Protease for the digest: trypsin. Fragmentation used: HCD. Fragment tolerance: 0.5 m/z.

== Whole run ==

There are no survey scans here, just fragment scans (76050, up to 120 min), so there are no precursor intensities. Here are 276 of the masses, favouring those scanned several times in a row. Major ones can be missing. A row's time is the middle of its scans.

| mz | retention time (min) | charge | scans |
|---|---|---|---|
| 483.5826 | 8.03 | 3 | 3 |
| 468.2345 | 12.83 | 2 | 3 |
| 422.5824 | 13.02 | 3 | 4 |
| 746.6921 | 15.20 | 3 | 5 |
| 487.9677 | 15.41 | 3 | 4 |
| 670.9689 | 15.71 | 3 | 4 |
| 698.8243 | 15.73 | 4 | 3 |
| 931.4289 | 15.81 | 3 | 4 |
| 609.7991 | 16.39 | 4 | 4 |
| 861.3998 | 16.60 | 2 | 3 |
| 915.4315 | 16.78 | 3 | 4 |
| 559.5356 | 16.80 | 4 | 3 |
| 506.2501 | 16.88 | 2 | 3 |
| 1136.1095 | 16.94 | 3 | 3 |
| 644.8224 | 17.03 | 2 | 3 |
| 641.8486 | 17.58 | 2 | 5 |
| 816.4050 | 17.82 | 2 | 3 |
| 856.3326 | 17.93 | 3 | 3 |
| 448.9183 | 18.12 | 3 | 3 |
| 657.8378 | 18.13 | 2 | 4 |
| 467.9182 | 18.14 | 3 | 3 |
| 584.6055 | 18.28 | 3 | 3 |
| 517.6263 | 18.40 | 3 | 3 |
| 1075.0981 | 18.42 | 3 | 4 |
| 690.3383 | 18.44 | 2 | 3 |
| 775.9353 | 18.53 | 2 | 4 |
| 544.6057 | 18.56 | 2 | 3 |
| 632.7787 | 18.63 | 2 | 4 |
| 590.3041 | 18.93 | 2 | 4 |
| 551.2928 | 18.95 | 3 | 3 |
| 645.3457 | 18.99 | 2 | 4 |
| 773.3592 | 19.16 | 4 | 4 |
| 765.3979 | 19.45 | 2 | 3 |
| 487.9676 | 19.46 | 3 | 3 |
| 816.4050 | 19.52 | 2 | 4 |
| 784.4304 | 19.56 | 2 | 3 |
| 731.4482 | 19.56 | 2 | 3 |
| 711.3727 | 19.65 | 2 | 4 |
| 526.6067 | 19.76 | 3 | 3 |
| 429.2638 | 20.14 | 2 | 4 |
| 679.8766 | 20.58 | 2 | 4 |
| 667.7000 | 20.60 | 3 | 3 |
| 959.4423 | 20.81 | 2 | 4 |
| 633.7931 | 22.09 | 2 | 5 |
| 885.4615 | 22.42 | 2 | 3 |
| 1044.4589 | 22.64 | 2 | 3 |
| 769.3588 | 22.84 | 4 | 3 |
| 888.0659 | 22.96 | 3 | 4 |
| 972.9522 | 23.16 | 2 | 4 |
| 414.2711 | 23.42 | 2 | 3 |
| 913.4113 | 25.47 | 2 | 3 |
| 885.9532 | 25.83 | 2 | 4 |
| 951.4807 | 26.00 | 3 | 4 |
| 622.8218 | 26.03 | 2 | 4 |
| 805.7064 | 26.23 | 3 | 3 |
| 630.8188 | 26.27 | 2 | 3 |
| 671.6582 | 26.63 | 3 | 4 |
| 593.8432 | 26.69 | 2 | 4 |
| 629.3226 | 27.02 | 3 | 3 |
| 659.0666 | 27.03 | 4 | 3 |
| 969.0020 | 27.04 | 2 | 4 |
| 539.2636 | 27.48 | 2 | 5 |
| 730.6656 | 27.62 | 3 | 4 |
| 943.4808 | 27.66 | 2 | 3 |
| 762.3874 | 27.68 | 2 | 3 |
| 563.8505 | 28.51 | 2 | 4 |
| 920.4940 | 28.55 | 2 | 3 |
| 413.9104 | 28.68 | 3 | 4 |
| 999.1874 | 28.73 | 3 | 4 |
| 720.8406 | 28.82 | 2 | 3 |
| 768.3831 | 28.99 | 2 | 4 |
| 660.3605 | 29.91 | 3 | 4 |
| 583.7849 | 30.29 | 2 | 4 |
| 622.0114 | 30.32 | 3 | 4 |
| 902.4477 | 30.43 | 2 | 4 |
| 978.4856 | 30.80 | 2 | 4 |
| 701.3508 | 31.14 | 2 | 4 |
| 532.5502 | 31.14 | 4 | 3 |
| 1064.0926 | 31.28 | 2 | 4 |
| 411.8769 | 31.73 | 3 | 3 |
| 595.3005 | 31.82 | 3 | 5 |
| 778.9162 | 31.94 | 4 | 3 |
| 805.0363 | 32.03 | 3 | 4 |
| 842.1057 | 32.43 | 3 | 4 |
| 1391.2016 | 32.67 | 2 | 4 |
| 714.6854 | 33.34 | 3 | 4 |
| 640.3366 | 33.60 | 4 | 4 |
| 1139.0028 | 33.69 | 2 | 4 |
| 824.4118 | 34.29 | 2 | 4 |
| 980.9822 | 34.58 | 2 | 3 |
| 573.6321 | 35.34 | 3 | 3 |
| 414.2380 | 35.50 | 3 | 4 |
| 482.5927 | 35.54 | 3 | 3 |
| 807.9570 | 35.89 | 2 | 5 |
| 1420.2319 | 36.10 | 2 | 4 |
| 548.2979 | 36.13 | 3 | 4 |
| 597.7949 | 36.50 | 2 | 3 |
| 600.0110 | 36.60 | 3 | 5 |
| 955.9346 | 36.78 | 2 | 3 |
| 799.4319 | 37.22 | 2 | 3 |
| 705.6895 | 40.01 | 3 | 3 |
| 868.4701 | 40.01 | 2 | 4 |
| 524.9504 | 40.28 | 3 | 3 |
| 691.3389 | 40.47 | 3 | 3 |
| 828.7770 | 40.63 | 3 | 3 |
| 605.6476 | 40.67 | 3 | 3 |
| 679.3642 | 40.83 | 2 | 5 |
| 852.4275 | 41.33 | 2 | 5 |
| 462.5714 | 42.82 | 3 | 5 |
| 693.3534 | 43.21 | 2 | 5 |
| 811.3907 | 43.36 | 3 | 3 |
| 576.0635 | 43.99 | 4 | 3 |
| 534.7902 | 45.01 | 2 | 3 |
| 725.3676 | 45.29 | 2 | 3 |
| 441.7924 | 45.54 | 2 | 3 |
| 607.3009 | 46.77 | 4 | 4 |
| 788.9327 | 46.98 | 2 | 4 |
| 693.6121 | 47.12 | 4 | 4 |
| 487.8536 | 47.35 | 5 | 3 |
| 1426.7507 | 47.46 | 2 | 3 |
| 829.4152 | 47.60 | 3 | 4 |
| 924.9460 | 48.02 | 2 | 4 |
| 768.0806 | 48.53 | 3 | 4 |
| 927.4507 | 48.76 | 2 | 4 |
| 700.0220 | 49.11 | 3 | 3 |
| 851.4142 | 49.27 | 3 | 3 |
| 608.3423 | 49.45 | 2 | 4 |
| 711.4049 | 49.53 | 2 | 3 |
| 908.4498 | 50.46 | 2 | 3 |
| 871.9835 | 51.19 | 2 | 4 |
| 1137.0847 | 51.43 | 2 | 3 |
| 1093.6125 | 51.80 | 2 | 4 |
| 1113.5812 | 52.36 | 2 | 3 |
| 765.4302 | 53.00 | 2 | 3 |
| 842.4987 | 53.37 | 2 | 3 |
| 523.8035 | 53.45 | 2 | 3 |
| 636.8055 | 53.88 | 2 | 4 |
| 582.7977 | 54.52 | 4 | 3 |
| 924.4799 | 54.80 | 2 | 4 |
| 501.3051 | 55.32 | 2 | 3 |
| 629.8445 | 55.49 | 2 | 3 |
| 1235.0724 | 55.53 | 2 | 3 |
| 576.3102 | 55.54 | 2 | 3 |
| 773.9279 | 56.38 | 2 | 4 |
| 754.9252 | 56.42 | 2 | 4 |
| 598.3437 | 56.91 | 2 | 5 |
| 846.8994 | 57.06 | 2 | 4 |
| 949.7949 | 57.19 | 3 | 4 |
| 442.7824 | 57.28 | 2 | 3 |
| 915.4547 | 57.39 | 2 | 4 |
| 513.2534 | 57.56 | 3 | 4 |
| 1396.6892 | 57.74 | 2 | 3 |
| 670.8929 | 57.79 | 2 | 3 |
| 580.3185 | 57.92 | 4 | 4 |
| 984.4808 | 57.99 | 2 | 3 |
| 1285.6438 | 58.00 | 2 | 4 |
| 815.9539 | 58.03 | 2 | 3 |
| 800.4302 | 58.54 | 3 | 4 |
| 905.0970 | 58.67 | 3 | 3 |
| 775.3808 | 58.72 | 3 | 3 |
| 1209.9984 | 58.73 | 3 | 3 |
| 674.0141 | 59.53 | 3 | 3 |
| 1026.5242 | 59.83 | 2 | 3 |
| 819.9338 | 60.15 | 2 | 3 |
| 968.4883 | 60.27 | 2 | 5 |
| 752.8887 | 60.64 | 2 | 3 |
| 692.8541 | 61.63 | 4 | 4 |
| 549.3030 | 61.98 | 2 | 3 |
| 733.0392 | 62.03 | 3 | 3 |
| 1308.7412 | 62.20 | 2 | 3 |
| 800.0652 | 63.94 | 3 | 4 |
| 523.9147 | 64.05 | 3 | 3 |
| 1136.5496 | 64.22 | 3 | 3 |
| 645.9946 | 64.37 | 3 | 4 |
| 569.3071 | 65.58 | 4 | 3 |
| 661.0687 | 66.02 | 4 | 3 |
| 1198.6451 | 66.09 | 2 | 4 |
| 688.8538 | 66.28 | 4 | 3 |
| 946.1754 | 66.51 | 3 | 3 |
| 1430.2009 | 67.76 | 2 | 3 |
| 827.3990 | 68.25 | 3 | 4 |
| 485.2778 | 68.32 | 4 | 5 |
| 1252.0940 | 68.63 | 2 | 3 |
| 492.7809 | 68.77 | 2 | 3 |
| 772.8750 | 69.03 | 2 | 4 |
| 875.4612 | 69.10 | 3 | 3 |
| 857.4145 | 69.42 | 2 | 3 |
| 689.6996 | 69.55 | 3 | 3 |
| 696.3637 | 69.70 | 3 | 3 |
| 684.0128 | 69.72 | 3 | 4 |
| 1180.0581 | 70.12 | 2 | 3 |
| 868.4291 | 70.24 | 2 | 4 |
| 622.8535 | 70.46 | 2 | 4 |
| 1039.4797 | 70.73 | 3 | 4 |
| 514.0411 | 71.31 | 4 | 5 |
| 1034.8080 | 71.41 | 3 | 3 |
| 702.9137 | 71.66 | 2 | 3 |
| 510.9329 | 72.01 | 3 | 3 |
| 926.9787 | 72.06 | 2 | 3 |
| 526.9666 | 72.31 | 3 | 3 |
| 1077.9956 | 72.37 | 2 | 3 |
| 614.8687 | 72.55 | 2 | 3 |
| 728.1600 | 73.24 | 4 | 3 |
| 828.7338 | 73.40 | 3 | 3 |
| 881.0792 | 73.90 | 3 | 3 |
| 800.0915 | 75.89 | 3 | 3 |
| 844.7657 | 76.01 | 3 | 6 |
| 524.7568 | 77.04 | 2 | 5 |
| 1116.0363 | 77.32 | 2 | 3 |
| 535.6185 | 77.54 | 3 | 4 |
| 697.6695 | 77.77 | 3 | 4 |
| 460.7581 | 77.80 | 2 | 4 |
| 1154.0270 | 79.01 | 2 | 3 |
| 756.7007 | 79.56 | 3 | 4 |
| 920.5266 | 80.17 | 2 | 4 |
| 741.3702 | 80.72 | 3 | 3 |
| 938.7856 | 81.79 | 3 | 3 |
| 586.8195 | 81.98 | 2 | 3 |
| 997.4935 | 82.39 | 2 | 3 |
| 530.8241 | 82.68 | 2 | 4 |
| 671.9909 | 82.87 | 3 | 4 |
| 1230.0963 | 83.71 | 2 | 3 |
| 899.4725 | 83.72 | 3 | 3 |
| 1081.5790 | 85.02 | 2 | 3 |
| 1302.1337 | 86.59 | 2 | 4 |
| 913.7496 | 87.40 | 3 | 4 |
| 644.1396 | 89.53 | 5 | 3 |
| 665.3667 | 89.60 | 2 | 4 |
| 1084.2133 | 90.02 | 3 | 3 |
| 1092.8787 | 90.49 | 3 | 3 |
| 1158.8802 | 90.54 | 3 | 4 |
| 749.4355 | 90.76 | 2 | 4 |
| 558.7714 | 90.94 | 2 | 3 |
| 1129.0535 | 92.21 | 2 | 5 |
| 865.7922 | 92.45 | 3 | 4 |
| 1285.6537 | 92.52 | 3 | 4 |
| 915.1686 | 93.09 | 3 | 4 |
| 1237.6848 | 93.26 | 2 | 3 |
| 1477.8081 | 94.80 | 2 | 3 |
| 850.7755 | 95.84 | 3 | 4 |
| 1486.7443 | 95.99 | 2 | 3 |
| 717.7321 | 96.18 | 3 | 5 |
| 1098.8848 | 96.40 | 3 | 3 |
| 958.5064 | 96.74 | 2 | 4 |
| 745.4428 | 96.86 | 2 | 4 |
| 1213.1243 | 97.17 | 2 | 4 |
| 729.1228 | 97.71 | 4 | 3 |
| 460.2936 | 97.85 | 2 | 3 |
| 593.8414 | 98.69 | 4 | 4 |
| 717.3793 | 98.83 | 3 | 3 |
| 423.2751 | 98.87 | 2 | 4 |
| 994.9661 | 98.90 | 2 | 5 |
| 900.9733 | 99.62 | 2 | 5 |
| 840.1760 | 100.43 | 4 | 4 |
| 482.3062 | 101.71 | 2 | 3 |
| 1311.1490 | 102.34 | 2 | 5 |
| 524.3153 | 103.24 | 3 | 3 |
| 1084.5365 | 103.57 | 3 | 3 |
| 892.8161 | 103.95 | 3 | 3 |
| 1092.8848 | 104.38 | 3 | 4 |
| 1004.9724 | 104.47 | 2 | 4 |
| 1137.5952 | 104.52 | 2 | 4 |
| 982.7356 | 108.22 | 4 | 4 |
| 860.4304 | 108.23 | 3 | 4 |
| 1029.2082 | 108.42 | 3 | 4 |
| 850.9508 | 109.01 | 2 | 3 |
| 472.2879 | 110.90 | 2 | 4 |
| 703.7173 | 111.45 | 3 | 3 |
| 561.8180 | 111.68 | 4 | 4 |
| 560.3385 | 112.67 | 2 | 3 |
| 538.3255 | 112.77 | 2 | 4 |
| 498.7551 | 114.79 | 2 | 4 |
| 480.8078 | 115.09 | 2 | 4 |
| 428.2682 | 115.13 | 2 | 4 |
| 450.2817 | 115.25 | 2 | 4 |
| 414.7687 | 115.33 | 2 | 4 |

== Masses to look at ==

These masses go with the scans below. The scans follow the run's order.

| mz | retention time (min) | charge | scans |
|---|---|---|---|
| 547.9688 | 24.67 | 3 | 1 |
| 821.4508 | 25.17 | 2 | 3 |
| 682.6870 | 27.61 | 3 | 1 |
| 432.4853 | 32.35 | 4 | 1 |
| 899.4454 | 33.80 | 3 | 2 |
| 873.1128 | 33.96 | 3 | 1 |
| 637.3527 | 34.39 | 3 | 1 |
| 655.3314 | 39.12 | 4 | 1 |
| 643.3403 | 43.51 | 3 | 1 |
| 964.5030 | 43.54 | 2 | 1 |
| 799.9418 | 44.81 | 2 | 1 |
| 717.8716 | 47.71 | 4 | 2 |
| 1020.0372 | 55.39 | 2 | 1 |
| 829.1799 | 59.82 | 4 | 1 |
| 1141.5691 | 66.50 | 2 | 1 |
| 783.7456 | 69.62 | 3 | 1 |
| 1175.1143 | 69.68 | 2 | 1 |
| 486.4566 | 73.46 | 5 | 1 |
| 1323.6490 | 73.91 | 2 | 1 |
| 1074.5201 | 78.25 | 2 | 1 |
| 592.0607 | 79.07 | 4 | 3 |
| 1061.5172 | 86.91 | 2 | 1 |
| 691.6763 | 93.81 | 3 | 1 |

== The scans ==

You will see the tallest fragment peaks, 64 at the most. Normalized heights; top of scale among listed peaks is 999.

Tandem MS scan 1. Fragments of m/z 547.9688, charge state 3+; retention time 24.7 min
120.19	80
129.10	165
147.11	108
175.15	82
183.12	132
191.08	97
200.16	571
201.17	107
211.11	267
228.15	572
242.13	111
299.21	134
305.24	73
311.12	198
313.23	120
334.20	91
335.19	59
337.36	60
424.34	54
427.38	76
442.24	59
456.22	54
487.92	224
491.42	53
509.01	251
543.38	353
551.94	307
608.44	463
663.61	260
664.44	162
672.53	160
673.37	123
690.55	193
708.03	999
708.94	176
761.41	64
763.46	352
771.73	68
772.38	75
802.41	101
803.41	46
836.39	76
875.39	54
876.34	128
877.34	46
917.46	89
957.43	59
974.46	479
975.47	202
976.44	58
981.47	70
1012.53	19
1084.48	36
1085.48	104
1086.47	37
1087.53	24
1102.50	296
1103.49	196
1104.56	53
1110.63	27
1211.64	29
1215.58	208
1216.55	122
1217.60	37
Putative peptide: VQAQIQGDEIRVTGK (confidence 99%)
Assigned peaks:
| m/z | ion |
|---|---|
| 129.10 | y1-H2O |
| 147.11 | y1 |
| 200.16 | a2 |
| 211.11 | b2-NH3 |
| 228.15 | b2 |
| 299.21 | b3 |
| 305.24 | y3 |
| 337.36 | y6++ |
| 487.92 | y9++ |
| 551.94 | y10++ |
| 608.44 | y11++ |
| 672.53 | y12++ |
| 673.37 | y6 |
| 708.03 | y13++ |
| 772.38 | y14++ |
| 802.41 | y7 |
| 803.41 | y7 M+1 |
| 917.46 | y8 |
| 957.43 | y9-NH3 |
| 974.46 | y9 |
| 975.47 | y9 M+1 |
| 1084.48 | y10-H2O |
| 1085.48 | y10-NH3 |
| 1086.47 | y10-NH3 M+1 |
| 1102.50 | y10 |
| 1103.49 | y10 M+1 |
| 1215.58 | y11 |
| 1216.55 | y11 M+1 |

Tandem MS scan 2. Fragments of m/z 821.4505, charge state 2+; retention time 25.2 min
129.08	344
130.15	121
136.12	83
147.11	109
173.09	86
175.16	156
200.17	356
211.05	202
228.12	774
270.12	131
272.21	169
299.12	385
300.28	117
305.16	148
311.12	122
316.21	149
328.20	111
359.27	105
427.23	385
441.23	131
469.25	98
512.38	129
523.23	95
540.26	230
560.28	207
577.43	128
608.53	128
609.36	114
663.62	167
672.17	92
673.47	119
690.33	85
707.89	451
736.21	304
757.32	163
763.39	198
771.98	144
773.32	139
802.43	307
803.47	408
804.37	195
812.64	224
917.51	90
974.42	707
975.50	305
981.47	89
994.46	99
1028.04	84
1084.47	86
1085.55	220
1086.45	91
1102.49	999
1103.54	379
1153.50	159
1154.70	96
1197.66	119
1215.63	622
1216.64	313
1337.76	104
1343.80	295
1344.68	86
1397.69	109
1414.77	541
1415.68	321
The same neutral mass as scan 1, at another charge and at about the same time. The peaks in common include scan 1's y7, y8, y9, y10, y11, y11++, y13++ and y14++.
Putative peptide: VQAQIQGDEIRVTGK (confidence 99%)
Assigned peaks:
| m/z | ion |
|---|---|
| 129.08 | y1-H2O |
| 147.11 | y1 |
| 200.17 | a2 |
| 211.05 | b2-NH3 |
| 228.12 | b2 |
| 299.12 | b3 |
| 305.16 | y3 |
| 427.23 | b4 |
| 523.23 | b5-NH3 |
| 540.26 | b5 |
| 560.28 | y5 |
| 608.53 | y11++ |
| 673.47 | y6 |
| 707.89 | y13++ |
| 771.98 | y14++ |
| 802.43 | y7 |
| 812.64 | p-H2O++ |
| 917.51 | y8 |
| 974.42 | y9 |
| 975.50 | y9 M+1 |
| 1085.55 | y10-NH3 |
| 1086.45 | y10-NH3 M+1 |
| 1102.49 | y10 |
| 1103.54 | y10 M+1 |
| 1197.66 | y11-H2O |
| 1215.63 | y11 |
| 1216.64 | y11 M+1 |
| 1337.76 | b12 |
| 1343.80 | y12 |
| 1344.68 | y12 M+1 |
| 1397.69 | y13-NH3 |
| 1414.77 | y13 |
| 1415.68 | y13 M+1 |

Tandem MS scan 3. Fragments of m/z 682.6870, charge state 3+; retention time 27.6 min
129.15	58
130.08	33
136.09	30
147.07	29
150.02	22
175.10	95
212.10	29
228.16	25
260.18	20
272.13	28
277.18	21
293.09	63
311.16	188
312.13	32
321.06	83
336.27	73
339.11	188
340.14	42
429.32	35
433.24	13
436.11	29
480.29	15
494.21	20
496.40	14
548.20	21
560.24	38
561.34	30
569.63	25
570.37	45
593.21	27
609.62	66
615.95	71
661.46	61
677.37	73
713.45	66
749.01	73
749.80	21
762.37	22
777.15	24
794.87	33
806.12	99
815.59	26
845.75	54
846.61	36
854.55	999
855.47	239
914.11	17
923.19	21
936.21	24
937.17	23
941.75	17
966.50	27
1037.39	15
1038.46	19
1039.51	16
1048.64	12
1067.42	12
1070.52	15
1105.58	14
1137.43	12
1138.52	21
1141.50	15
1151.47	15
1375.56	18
Putative peptide: GGSHPNAGPLATEADRVIQR (confidence 99%)
Assigned peaks:
| m/z | ion |
|---|---|
| 175.10 | y1 |
| 311.16 | b7++ or a4 |
| 321.06 | b4-H2O |
| 336.27 | y5++ |
| 339.11 | b4 |
| 429.32 | y7++ |
| 436.11 | b5 |
| 713.45 | y13++ |
| 749.01 | y14++ |
| 806.12 | y15++ |
| 854.55 | y16++ |
| 923.19 | y17++ |
| 966.50 | y18++ |
| 1375.56 | b15 |

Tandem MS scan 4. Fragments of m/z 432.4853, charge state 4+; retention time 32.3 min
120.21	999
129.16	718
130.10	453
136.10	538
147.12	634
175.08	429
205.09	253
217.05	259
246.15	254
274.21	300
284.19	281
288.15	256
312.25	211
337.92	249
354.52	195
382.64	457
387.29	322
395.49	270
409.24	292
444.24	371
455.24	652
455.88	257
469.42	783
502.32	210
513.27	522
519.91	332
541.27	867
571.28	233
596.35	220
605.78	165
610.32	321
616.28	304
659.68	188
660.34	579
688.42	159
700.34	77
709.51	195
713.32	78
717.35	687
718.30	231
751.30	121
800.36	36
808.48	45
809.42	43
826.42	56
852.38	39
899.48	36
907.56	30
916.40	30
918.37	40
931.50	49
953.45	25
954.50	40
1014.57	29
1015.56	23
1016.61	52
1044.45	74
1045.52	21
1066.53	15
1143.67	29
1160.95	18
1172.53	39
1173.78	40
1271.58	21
Putative peptide: RHGIRLGFM(+15.99)SFYVK (confidence 95%)
Assigned peaks:
| m/z | ion |
|---|---|
| 120.21 | F immonium |
| 129.16 | a1 |
| 136.10 | Y immonium |
| 147.12 | y1 |
| 205.09 | y3++ |
| 246.15 | y2 |
| 395.49 | b7++ or y6++ |
| 409.24 | y3 |
| 469.42 | y7++ or b8++ |
| 660.34 | b11++ |
| 717.35 | y12++ |
| 1066.53 | b9-H2O |

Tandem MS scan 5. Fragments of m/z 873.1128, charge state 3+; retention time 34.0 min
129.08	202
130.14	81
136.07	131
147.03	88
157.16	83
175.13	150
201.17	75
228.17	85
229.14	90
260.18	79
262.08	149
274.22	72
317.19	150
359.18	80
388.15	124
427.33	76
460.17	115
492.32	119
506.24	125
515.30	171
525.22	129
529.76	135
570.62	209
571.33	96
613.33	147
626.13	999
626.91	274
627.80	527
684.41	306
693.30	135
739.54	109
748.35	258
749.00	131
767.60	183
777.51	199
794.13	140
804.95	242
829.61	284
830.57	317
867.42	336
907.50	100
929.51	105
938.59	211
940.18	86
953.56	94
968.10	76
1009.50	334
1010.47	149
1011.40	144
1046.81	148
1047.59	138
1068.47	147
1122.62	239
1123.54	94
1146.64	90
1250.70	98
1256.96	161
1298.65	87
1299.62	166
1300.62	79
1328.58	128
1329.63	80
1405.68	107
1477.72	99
Putative peptide: VRNNEFNHENLQLGINEAHALGK (confidence 99%)
Assigned peaks:
| m/z | ion |
|---|---|
| 129.08 | y1-H2O or b2++ |
| 147.03 | y1 |
| 228.17 | a2 |
| 317.19 | y3 |
| 388.15 | y4 |
| 506.24 | b8++ |
| 525.22 | y5 |
| 613.33 | b5 |
| 626.13 | y12++ |
| 627.80 | b10++ |
| 684.41 | b11++ |
| 739.54 | y14++ or b12-H2O++ |
| 748.35 | b12++ |
| 804.95 | b13++ |
| 867.42 | p-H2O+++ |
| 929.51 | y17++ |
| 1009.50 | y10 |
| 1010.47 | y10 M+1 |
| 1046.81 | b18++ |
| 1122.62 | y11 |
| 1123.54 | y11 M+1 |
| 1250.70 | y12 |
| 1477.72 | y14 |

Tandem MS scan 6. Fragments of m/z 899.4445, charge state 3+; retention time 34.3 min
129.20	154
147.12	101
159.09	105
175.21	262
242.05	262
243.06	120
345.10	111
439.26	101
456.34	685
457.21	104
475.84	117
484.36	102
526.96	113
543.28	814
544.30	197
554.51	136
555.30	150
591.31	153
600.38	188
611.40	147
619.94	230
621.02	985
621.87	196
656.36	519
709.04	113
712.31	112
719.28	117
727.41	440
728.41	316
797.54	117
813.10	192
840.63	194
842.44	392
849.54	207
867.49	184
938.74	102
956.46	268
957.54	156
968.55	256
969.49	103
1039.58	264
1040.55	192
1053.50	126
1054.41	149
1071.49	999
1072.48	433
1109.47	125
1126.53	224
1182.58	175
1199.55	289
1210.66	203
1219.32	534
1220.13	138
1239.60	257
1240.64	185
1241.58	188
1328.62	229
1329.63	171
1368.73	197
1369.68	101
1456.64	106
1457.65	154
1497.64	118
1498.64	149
Putative peptide: ASTPAQRQQASLEEQNN(+0.98)DALSPAIR (confidence 65%); else ASTPAQRQQASLEEQN(+0.98)NDALSPAIR (confidence 35%)
These differ only in where the modification sits.
Assigned peaks for the leading candidate:
| m/z | ion |
|---|---|
| 159.09 | b2 |
| 175.21 | y1 |
| 242.05 | b3-H2O |
| 439.26 | y4-NH3 |
| 456.34 | y4 |
| 457.21 | y4 M+1 |
| 543.28 | y5 |
| 544.30 | y5 M+1 |
| 600.38 | y11++ |
| 611.40 | b12-H2O++ |
| 656.36 | y6 |
| 712.31 | b7 |
| 727.41 | y7 |
| 813.10 | y22+++ or b15++ |
| 842.44 | y8 |
| 968.55 | b9 |
| 969.49 | b9 M+1 |
| 1039.58 | b10 |
| 1040.55 | b10 M+1 |
| 1053.50 | y10-H2O |
| 1071.49 | y10 |
| 1072.48 | y10 M+1 |
| 1109.47 | b11-NH3 |
| 1126.53 | b11 |
| 1182.58 | y11-NH3 |
| 1199.55 | y11 |
| 1219.32 | y22++ |
| 1239.60 | b12 |
| 1240.64 | b12 M+1 |
| 1328.62 | y12 |
| 1329.63 | y12 M+1 |
| 1368.73 | b13 |
| 1369.68 | b13 M+1 |
| 1457.65 | y13 |
| 1497.64 | b14 |

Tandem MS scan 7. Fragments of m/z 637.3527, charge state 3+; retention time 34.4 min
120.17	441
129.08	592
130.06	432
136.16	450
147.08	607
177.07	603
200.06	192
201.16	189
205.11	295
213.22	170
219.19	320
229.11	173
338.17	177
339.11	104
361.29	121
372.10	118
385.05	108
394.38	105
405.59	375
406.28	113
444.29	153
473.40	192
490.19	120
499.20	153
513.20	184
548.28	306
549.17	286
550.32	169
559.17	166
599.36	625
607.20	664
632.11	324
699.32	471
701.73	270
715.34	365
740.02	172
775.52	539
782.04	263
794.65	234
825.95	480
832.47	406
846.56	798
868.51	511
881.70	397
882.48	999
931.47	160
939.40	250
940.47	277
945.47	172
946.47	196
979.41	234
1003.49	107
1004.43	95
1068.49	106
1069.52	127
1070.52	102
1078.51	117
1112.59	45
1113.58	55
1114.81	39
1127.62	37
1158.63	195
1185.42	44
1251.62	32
Putative peptide: FAELRAQYVVTRDTIK (confidence 99%)
Assigned peaks:
| m/z | ion |
|---|---|
| 120.17 | F immonium |
| 129.08 | y1-H2O |
| 136.16 | Y immonium |
| 147.08 | y1 |
| 219.19 | b2 |
| 361.29 | y3 |
| 490.19 | b8++ |
| 548.28 | y9++ |
| 599.36 | b5-H2O |
| 775.52 | b13++ |
| 782.04 | y13++ |
| 825.95 | b14++ |
| 832.47 | y7 |
| 846.56 | y14++ |
| 882.48 | b15++ or y15++ |
| 931.47 | y8 |
| 979.41 | b8 |
| 1078.51 | b9 |

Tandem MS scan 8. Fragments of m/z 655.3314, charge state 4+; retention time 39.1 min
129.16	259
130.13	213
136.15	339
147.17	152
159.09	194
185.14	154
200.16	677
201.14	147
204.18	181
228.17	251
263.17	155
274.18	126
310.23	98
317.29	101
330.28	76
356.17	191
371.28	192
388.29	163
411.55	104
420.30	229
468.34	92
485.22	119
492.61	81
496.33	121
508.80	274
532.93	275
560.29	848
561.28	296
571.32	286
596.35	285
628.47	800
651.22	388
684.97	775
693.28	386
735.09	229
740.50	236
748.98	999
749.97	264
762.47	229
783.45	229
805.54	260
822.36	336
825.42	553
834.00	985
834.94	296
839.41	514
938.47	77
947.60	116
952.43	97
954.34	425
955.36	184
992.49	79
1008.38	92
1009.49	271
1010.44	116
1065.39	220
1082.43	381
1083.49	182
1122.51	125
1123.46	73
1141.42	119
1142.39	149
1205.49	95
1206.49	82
Against scan 5, the neutral mass is about 0.98 Da heavier. Recurring here: scan 5's y1, y3, y4, y10 and y11.
Putative peptide: VRN(+0.98)NEFNHENLQLGINEAHALGK (confidence 50%); else VRNN(+0.98)EFNHENLQLGINEAHALGK (confidence 30%); else VRNNEFN(+0.98)HENLQLGINEAHALGK (confidence 5%)
These differ only in where the modification sits.
Assigned peaks for the leading candidate:
| m/z | ion |
|---|---|
| 147.17 | y1 |
| 159.09 | y3++ |
| 204.18 | y2 |
| 228.17 | a2 |
| 263.17 | y5++ |
| 317.29 | y3 |
| 371.28 | b3 or y4-NH3 |
| 388.29 | y4 |
| 420.30 | y8++ |
| 485.22 | b4 |
| 571.32 | b9++ |
| 596.35 | y6 |
| 628.47 | b10++ |
| 684.97 | b11++ |
| 748.98 | b12++ |
| 805.54 | b13++ |
| 822.36 | y8-NH3 |
| 834.00 | b14++ |
| 839.41 | y8 |
| 938.47 | b16-H2O++ |
| 947.60 | b16++ |
| 952.43 | y9 |
| 992.49 | y10-NH3 |
| 1009.49 | y10 |
| 1010.44 | y10 M+1 |
| 1122.51 | y11 |
| 1141.42 | b9 |

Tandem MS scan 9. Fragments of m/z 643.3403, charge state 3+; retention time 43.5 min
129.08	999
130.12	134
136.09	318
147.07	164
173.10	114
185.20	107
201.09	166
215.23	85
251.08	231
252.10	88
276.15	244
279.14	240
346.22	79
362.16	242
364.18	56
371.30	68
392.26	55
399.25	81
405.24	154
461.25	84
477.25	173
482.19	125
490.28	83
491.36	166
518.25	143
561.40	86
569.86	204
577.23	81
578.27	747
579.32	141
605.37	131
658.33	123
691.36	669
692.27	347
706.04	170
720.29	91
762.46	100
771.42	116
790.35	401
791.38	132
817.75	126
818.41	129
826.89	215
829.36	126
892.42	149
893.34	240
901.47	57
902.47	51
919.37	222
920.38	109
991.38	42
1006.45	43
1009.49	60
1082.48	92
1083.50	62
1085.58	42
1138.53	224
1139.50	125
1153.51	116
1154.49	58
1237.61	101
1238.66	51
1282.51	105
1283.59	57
Putative peptide: FKEIKEAYEVLTDSQK (confidence 99%)
Assigned peaks:
| m/z | ion |
|---|---|
| 129.08 | y1-H2O |
| 136.09 | Y immonium |
| 147.07 | y1 |
| 276.15 | b2 |
| 346.22 | y6++ |
| 362.16 | y3 |
| 405.24 | b3 |
| 477.25 | y4 |
| 490.28 | a4 |
| 518.25 | b4 |
| 569.86 | b9++ |
| 577.23 | y10++ |
| 578.27 | y5 |
| 579.32 | y5 M+1 |
| 691.36 | y6 |
| 692.27 | y6 M+1 |
| 706.04 | y12++ |
| 762.46 | y13++ |
| 790.35 | y7 |
| 791.38 | y7 M+1 |
| 826.89 | y14++ |
| 829.36 | b7-NH3 |
| 901.47 | y8-H2O |
| 919.37 | y8 |
| 920.38 | y8 M+1 |
| 1009.49 | b8 |
| 1082.48 | y9 |
| 1083.50 | y9 M+1 |
| 1138.53 | b9 |
| 1139.50 | b9 M+1 |
| 1153.51 | y10 |
| 1154.49 | y10 M+1 |
| 1237.61 | b10 |
| 1238.66 | b10 M+1 |
| 1282.51 | y11 |
| 1283.59 | y11 M+1 |

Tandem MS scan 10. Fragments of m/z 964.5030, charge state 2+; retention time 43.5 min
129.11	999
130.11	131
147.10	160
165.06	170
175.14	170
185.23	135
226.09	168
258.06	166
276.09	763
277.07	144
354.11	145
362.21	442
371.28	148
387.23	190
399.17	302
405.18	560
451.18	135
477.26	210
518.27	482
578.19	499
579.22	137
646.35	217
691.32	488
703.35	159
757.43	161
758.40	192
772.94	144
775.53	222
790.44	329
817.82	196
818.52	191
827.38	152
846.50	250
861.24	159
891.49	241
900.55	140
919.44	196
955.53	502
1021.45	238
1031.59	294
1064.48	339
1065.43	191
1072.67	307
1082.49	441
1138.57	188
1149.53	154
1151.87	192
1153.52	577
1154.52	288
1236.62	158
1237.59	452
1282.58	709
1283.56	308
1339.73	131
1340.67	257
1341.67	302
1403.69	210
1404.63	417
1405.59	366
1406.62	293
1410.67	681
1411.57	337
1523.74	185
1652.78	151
Same neutral mass as scan 9, in a different charge state and at about the same time. Recurring here: that scan's y4, y5, y6, y7, y8, y9, y10 and y11.
Putative peptide: FKEIKEAYEVLTDSQK (confidence 99%)
Assigned peaks:
| m/z | ion |
|---|---|
| 129.11 | y1-H2O |
| 147.10 | y1 |
| 258.06 | y2-NH3 or b2-H2O |
| 276.09 | b2 |
| 362.21 | y3 |
| 387.23 | b3-H2O |
| 405.18 | b3 |
| 451.18 | y8-H2O++ |
| 477.26 | y4 |
| 518.27 | b4 |
| 578.19 | y5 |
| 579.22 | y5 M+1 |
| 646.35 | b5 |
| 691.32 | y6 |
| 757.43 | b6-H2O |
| 758.40 | b6-NH3 |
| 775.53 | b6 |
| 790.44 | y7 |
| 827.38 | b14++ or y14++ |
| 846.50 | b7 |
| 919.44 | y8 |
| 955.53 | p-H2O++ |
| 1082.49 | y9 |
| 1138.57 | b9 |
| 1153.52 | y10 |
| 1154.52 | y10 M+1 |
| 1237.59 | b10 |
| 1282.58 | y11 |
| 1283.56 | y11 M+1 |
| 1410.67 | y12 |
| 1411.57 | y12 M+1 |
| 1523.74 | y13 |
| 1652.78 | y14 |

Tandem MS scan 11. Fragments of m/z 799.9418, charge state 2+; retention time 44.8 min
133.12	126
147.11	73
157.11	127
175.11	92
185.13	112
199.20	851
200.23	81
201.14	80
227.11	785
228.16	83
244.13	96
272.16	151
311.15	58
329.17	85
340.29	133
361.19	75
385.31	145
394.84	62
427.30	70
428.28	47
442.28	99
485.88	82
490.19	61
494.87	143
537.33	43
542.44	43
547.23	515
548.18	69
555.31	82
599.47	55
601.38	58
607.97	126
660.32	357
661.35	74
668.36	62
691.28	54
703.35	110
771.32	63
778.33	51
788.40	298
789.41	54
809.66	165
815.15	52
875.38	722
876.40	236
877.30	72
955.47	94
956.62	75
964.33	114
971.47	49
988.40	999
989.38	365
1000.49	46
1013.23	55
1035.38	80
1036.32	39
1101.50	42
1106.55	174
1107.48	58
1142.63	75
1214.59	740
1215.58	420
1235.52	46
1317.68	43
Putative peptide: not identified

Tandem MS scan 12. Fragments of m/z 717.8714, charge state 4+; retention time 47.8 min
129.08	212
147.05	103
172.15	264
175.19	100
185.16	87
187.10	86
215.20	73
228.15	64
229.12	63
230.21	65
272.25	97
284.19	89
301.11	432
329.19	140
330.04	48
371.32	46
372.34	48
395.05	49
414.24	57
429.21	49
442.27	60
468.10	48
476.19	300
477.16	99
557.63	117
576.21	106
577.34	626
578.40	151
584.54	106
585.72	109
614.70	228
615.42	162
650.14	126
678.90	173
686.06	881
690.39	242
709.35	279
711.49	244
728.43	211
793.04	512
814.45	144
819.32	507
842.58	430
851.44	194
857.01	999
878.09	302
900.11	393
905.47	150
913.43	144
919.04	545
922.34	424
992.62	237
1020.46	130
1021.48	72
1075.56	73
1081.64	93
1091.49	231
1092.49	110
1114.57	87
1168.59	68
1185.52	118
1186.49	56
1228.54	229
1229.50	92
Putative peptide: NGELTRTLNDAVEVKHADNTLTFGPR (confidence 99%)
Assigned peaks:
| m/z | ion |
|---|---|
| 172.15 | b2 |
| 175.19 | y1 |
| 272.25 | y2 |
| 301.11 | b3 |
| 329.19 | y3 |
| 414.24 | b4 |
| 476.19 | y4 |
| 477.16 | y4 M+1 |
| 577.34 | y5 |
| 578.40 | y5 M+1 |
| 585.72 | y16+++ |
| 678.90 | y12++ |
| 690.39 | y6 |
| 728.43 | y13++ |
| 793.04 | y14++ |
| 819.32 | y22+++ |
| 842.58 | y15++ |
| 857.01 | y23+++ |
| 878.09 | y16++ |
| 900.11 | y24+++ |
| 905.47 | y8 |
| 919.04 | y25+++ |
| 992.62 | y18++ |
| 1020.46 | y9 |
| 1021.48 | y9 M+1 |
| 1091.49 | y10 |
| 1092.49 | y10 M+1 |
| 1114.57 | b10 |
| 1185.52 | b11 |
| 1186.49 | b11 M+1 |
| 1228.54 | y11 |
| 1229.50 | y11 M+1 |

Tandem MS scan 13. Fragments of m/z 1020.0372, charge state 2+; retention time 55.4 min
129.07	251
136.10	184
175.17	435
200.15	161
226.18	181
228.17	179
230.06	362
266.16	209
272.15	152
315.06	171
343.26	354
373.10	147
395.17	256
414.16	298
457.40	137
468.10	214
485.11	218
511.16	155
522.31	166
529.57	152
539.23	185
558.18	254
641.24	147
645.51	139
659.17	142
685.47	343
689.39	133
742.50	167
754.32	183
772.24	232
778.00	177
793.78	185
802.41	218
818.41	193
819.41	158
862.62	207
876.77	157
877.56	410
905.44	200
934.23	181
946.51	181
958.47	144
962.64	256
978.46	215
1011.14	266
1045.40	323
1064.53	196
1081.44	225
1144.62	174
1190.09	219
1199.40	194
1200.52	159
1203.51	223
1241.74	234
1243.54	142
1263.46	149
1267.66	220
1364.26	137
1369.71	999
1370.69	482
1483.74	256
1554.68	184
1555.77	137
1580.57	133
Putative peptide: DNLAAANPQVVKEMQGVVR (confidence 99%)
Assigned peaks:
| m/z | ion |
|---|---|
| 175.17 | y1 |
| 230.06 | b2 |
| 315.06 | a3 |
| 343.26 | b3 |
| 373.10 | y3 |
| 414.16 | b4 |
| 468.10 | b5-NH3 |
| 485.11 | b5 |
| 539.23 | b6-NH3 |
| 558.18 | y5 |
| 685.47 | y12++ |
| 689.39 | y6 |
| 742.50 | y13++ |
| 778.00 | y14++ |
| 818.41 | y7 |
| 877.56 | b9-H2O |
| 905.44 | y17++ |
| 946.51 | y8 |
| 962.64 | y18++ |
| 1011.14 | p-H2O++ |
| 1045.40 | y9 |
| 1144.62 | y10 |
| 1203.51 | b12-H2O |
| 1369.71 | y12 |
| 1370.69 | y12 M+1 |
| 1483.74 | y13 |
| 1554.68 | y14 |
| 1555.77 | y14 M+1 |

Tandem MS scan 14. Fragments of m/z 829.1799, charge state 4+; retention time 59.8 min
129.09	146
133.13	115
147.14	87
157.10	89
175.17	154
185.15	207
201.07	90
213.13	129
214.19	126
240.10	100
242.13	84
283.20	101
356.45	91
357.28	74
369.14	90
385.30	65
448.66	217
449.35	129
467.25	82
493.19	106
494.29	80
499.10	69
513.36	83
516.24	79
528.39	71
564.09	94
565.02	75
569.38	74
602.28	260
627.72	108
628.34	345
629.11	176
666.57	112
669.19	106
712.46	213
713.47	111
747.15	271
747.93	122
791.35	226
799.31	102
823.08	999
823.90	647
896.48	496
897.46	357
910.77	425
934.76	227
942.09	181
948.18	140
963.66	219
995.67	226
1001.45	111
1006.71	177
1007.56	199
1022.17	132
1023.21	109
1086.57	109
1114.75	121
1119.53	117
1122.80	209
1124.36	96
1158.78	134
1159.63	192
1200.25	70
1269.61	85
Putative peptide: VGDKVEAEQSLITVEGDKASMEVPSPQAGIVK as its M+2 isotope (confidence 60%); else VGDKVEAEQ(+0.98)SLITVEGDKASMEVPSPQAGIVK as its M+1 isotope (confidence 25%)
The 1 Da shift has two readings: isotope or deamidation.
Assigned peaks for the leading candidate:
| m/z | ion |
|---|---|
| 129.09 | a2 or y1-H2O |
| 147.14 | y1 |
| 157.10 | b2 |
| 628.34 | b6 |
| 712.46 | y7 |
| 713.47 | y7 M+1 |
| 799.31 | y8 |
| 823.08 | y24-H2O+++ |
| 896.48 | y9 |
| 897.46 | y9 M+1 |
| 995.67 | y10 |
| 1022.17 | y20++ |
| 1269.61 | b12 |

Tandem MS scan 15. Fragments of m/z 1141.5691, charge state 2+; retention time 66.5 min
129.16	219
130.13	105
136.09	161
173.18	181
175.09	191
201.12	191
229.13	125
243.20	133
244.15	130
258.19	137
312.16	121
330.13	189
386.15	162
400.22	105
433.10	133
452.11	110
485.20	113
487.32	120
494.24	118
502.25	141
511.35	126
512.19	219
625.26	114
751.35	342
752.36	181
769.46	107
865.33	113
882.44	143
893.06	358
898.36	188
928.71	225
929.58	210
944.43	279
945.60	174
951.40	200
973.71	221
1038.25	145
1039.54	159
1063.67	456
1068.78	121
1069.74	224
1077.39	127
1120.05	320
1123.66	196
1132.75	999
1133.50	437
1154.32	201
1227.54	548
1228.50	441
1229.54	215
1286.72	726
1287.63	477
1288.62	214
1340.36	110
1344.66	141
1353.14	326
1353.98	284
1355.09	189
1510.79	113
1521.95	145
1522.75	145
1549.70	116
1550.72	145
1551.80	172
Putative peptide: RNDVNPEITDRFEFFIGGR (confidence 90%)
Assigned peaks:
| m/z | ion |
|---|---|
| 129.16 | a1 |
| 175.09 | y1 |
| 243.20 | a2 |
| 386.15 | b3 |
| 485.20 | b4 |
| 1039.54 | b9 |
| 1063.67 | y18++ |
| 1132.75 | p-H2O++ |
| 1344.66 | y11 |

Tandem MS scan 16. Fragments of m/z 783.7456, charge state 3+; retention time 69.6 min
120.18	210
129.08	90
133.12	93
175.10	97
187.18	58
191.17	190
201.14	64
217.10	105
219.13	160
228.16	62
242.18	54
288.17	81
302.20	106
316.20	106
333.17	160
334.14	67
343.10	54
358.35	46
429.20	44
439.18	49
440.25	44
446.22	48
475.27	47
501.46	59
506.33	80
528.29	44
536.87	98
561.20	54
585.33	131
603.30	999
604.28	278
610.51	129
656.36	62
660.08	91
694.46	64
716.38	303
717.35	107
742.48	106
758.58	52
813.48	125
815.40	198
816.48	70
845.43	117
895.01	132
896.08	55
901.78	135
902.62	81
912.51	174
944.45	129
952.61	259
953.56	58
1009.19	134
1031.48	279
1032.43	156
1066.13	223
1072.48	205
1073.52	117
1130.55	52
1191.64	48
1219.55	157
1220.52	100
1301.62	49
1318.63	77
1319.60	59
Putative peptide: AFNLDVQRGAFVSEVLPGSGSAK (confidence 99%)
Assigned peaks:
| m/z | ion |
|---|---|
| 120.18 | F immonium |
| 129.08 | y1-H2O |
| 191.17 | a2 |
| 219.13 | b2 |
| 288.17 | y3-NH3 |
| 302.20 | y7++ |
| 333.17 | b3 |
| 429.20 | b4-NH3 |
| 446.22 | b4 |
| 501.46 | b9++ |
| 506.33 | y6 |
| 536.87 | b10++ |
| 561.20 | b5 |
| 585.33 | y7-H2O |
| 603.30 | y7 |
| 604.28 | y7 M+1 |
| 610.51 | b11++ |
| 660.08 | b12++ |
| 716.38 | y8 |
| 717.35 | y8 M+1 |
| 815.40 | y9 |
| 816.48 | y9 M+1 |
| 845.43 | y17++ |
| 895.01 | y18++ |
| 944.45 | y10 or b8 |
| 952.61 | y19++ |
| 1009.19 | y20++ |
| 1031.48 | y11 |
| 1032.43 | y11 M+1 |
| 1066.13 | y21++ |
| 1072.48 | b10 |
| 1073.52 | b10 M+1 |
| 1130.55 | y12 |
| 1219.55 | b11 |
| 1220.52 | b11 M+1 |
| 1301.62 | b12-NH3 |
| 1318.63 | b12 |
| 1319.60 | b12 M+1 |

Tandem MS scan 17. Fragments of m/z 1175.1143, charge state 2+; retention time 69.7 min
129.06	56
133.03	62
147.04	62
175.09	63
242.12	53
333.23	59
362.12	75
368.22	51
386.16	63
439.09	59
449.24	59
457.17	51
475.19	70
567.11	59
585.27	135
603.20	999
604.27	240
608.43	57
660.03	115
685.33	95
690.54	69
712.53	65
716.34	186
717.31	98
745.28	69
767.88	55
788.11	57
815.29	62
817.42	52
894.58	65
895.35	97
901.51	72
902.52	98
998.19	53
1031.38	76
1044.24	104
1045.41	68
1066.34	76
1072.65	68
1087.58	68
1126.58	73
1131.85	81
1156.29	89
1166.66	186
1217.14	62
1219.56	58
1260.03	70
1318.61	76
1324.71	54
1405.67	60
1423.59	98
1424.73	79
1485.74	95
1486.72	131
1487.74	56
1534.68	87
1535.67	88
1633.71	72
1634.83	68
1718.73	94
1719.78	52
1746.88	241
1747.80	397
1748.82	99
Same neutral mass as scan 16, in a different charge state and at about the same time. Recurring here: scan 16's b11, b12, b12++, y7, y8, y9, y11 and y18++.
Putative peptide: AFNLDVQRGAFVSEVLPGSGSAK (confidence 99%)
Assigned peaks:
| m/z | ion |
|---|---|
| 129.06 | y1-H2O |
| 147.04 | y1 |
| 333.23 | b3 |
| 362.12 | y4 |
| 449.24 | y5 |
| 585.27 | y7-H2O |
| 603.20 | y7 |
| 604.27 | y7 M+1 |
| 660.03 | b12++ |
| 716.34 | y8 |
| 717.31 | y8 M+1 |
| 767.88 | b14++ |
| 815.29 | y9 |
| 817.42 | b15++ |
| 895.35 | y18++ |
| 1031.38 | y11 |
| 1072.65 | b10 |
| 1219.56 | b11 |
| 1318.61 | b12 |
| 1534.68 | b14 |
| 1535.67 | b14 M+1 |
| 1633.71 | b15 |
| 1634.83 | b15 M+1 |
| 1746.88 | b16 |

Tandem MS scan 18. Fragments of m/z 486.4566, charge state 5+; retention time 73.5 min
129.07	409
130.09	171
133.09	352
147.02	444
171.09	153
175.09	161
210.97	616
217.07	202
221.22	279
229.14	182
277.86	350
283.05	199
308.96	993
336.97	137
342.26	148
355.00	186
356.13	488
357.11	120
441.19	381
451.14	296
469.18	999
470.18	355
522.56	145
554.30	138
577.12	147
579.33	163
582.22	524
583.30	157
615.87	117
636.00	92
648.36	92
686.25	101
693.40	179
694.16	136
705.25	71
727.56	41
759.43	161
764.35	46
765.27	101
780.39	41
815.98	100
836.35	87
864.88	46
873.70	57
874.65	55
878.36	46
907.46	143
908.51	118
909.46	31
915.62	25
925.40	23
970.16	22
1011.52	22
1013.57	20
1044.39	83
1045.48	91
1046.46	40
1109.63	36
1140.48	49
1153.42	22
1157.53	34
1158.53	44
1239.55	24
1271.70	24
Putative peptide: ARQLLTDNMDILHAMKDALMK (confidence 99%)
Assigned peaks:
| m/z | ion |
|---|---|
| 129.07 | y1-H2O |
| 147.02 | y1 |
| 210.97 | b2-NH3 |
| 342.26 | b6++ |
| 356.13 | b3 |
| 357.11 | b3 M+1 |
| 441.19 | a4 |
| 451.14 | b4-H2O |
| 469.18 | b4 |
| 470.18 | b4 M+1 |
| 522.56 | b9++ or y9++ |
| 554.30 | a5 |
| 577.12 | y5 |
| 579.33 | y10++ |
| 582.22 | b5 |
| 583.30 | b5 M+1 |
| 636.00 | y11++ |
| 693.40 | y12++ |
| 705.25 | y6 |
| 780.39 | b7-H2O |
| 815.98 | y14++ |
| 836.35 | y7 |
| 907.46 | y8 |
| 1044.39 | y9 |
| 1157.53 | y10 |
| 1158.53 | b10 |
| 1271.70 | b11 |

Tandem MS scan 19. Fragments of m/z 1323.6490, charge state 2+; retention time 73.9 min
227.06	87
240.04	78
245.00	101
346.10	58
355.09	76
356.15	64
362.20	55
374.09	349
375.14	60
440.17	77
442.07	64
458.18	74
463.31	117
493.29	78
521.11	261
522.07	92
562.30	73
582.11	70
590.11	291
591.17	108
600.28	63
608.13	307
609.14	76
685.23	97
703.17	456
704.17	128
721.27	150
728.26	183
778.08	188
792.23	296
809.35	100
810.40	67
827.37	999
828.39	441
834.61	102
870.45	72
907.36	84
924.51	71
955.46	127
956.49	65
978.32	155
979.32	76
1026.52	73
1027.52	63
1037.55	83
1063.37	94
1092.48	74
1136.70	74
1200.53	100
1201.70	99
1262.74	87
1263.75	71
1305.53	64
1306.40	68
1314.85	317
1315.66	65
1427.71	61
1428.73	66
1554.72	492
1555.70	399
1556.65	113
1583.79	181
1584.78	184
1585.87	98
Putative peptide: (+43.01)-SDEFSLADALPEQSSAKPPAVTNTK (confidence 80%); else anything else (confidence 20%)
Assigned peaks:
| m/z | ion |
|---|---|
| 362.20 | y3 |
| 463.31 | y4 |
| 522.07 | b4 |
| 562.30 | y5 |
| 609.14 | b5 |
| 778.08 | y15++ |
| 809.35 | y8-H2O |
| 827.37 | y8 |
| 828.39 | y8 M+1 |
| 834.61 | y16++ |
| 955.46 | y9 |
| 956.49 | y9 M+1 |
| 979.32 | b9 |
| 1026.52 | y10 |
| 1063.37 | y21++ |
| 1092.48 | b10 |
| 1136.70 | y22++ |
| 1200.53 | y12 |
| 1314.85 | p-H2O++ |
| 1554.72 | y15 |
| 1555.70 | y15 M+1 |

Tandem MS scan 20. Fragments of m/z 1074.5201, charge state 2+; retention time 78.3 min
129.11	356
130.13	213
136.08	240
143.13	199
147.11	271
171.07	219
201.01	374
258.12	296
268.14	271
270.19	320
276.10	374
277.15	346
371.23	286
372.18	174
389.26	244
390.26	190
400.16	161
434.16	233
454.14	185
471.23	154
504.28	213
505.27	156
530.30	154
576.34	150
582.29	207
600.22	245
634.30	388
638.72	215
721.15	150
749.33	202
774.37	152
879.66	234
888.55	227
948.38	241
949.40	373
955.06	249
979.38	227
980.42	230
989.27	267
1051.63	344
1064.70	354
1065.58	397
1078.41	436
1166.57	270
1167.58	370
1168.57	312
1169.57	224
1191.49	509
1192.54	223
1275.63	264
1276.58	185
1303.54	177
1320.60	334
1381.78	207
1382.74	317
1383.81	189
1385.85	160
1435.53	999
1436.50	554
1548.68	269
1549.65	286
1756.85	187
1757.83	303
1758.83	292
Putative peptide: AELGTQLN(+0.98)ELESLDSLGSDR (confidence 98%)
Assigned peaks:
| m/z | ion |
|---|---|
| 201.01 | b2 |
| 371.23 | b4 |
| 434.16 | y4 |
| 454.14 | b5-H2O |
| 530.30 | y5-NH3 |
| 582.29 | b6-H2O |
| 600.22 | b6 |
| 634.30 | y6 |
| 749.33 | y7 |
| 949.40 | y9 |
| 1065.58 | p-H2O++ |
| 1078.41 | y10 |
| 1191.49 | y11 |
| 1192.54 | y11 M+1 |
| 1303.54 | y12-NH3 |
| 1320.60 | y12 |
| 1435.53 | y13 |
| 1436.50 | y13 M+1 |
| 1548.68 | y14 |
| 1549.65 | y14 M+1 |

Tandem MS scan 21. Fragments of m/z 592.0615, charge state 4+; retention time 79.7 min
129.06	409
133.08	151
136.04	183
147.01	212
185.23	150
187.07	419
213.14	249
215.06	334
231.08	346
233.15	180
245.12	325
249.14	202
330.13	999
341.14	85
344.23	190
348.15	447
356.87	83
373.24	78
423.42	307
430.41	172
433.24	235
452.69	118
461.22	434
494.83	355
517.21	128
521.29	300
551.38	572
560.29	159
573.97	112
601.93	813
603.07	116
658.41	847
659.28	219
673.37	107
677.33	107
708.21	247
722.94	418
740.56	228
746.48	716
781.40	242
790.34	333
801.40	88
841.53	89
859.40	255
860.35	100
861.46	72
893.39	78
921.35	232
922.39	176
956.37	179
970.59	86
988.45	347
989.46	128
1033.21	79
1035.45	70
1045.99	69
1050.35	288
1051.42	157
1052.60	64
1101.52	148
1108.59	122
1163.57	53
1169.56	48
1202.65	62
Putative peptide: GADLRYNMELTLEEAVRGVTK (confidence 99%)
Assigned peaks:
| m/z | ion |
|---|---|
| 129.06 | b2 or y1-H2O |
| 136.04 | Y immonium |
| 147.01 | y1 |
| 231.08 | y2-NH3 |
| 330.13 | y6++ or y3-NH3 |
| 430.41 | y8++ |
| 461.22 | b8++ |
| 494.83 | y9++ |
| 551.38 | y10++ |
| 560.29 | y5 |
| 601.93 | y11++ |
| 658.41 | y12++ |
| 708.21 | y18+++ |
| 722.94 | y13++ |
| 740.56 | b20+++ or y19-H2O+++ |
| 746.48 | y19+++ |
| 790.34 | b7 |
| 859.40 | y8 |
| 860.35 | y8 M+1 |
| 893.39 | a8 |
| 921.35 | b8 |
| 988.45 | y9 |
| 989.46 | y9 M+1 |
| 1050.35 | b9 |
| 1051.42 | b9 M+1 |
| 1101.52 | y10 |
| 1163.57 | b10 |
| 1202.65 | y11 |

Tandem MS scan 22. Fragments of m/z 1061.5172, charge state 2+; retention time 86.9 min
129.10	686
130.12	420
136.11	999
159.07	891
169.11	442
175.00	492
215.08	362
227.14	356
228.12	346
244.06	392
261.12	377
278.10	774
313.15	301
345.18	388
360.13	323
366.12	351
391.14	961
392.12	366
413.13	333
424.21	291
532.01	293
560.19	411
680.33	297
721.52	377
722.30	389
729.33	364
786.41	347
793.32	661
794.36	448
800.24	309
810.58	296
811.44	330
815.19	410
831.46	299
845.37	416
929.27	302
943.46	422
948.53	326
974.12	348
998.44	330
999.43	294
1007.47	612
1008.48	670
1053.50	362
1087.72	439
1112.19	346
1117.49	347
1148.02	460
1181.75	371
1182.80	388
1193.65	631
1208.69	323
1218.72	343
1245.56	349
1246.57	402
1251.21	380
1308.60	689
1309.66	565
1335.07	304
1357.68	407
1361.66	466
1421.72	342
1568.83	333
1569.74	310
Putative peptide: YNLYFLDSVTIGNTQAM(+15.99)R (confidence 99%)
Assigned peaks:
| m/z | ion |
|---|---|
| 175.00 | y1 |
| 278.10 | b2 |
| 391.14 | b3 |
| 786.41 | a6 |
| 793.32 | y7 |
| 929.27 | b7 |
| 998.44 | b8-H2O |
| 1007.47 | y9 |
| 1193.65 | y11 |
| 1308.60 | y12 |
| 1309.66 | y12 M+1 |
| 1421.72 | y13 |
| 1568.83 | y14 |
| 1569.74 | y14 M+1 |

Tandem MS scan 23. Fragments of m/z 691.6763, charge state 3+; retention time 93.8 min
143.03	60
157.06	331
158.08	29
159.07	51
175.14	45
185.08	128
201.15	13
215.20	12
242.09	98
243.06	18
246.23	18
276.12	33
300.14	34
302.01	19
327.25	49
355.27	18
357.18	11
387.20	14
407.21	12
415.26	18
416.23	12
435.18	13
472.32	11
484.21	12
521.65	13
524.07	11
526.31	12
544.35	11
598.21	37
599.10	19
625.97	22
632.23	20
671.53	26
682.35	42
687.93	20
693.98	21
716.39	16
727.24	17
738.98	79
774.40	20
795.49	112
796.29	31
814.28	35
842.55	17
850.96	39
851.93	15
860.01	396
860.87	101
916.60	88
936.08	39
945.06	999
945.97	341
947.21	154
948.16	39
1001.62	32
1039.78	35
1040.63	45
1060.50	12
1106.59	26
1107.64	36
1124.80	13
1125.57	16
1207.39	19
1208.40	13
Putative peptide: ALGIELLRFDMSEYMER (confidence 99%)
Assigned peaks:
| m/z | ion |
|---|---|
| 157.06 | a2 or y1-H2O |
| 175.14 | y1 |
| 185.08 | b2 |
| 242.09 | b3 |
| 327.25 | a4 |
| 598.21 | y4 |
| 599.10 | y4 M+1 |
| 795.49 | y12++ |
| 814.28 | y6 |
| 850.96 | y13-H2O++ |
| 860.01 | y13++ |
| 916.60 | y14++ |
| 936.08 | y15-H2O++ |
| 945.06 | y15++ |
| 1001.62 | y16++ |
| 1207.39 | y9 |
| 1208.40 | y9 M+1 |

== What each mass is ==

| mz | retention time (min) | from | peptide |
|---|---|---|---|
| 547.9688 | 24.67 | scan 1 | VQAQIQGDEIRVTGK |
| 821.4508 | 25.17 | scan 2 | VQAQIQGDEIRVTGK |
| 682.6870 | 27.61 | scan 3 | GGSHPNAGPLATEADRVIQR |
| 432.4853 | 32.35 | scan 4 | RHGIRLGFM(+15.99)SFYVK |
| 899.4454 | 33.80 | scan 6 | ASTPAQRQQASLEEQNN(+0.98)DALSPAIR (site uncertain) |
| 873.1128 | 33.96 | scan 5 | VRNNEFNHENLQLGINEAHALGK |
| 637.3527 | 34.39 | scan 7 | FAELRAQYVVTRDTIK |
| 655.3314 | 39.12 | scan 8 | VRN(+0.98)NEFNHENLQLGINEAHALGK (site uncertain) |
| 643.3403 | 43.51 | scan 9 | FKEIKEAYEVLTDSQK |
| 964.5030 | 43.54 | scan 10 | FKEIKEAYEVLTDSQK |
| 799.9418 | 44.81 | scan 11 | unlabelled |
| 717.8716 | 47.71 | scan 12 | NGELTRTLNDAVEVKHADNTLTFGPR |
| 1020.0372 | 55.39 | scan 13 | DNLAAANPQVVKEMQGVVR |
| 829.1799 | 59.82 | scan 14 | VGDKVEAEQSLITVEGDKASMEVPSPQAGIVK as its M+2 isotope (uncertain) |
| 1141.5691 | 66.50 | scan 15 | RNDVNPEITDRFEFFIGGR |
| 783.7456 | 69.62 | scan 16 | AFNLDVQRGAFVSEVLPGSGSAK |
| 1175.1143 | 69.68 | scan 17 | AFNLDVQRGAFVSEVLPGSGSAK |
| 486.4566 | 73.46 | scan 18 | ARQLLTDNMDILHAMKDALMK |
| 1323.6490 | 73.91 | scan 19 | (+43.01)-SDEFSLADALPEQSSAKPPAVTNTK (uncertain) |
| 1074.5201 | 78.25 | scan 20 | AELGTQLN(+0.98)ELESLDSLGSDR |
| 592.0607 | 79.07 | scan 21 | GADLRYNMELTLEEAVRGVTK |
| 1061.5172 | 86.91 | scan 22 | YNLYFLDSVTIGNTQAM(+15.99)R |
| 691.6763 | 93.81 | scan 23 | ALGIELLRFDMSEYMER |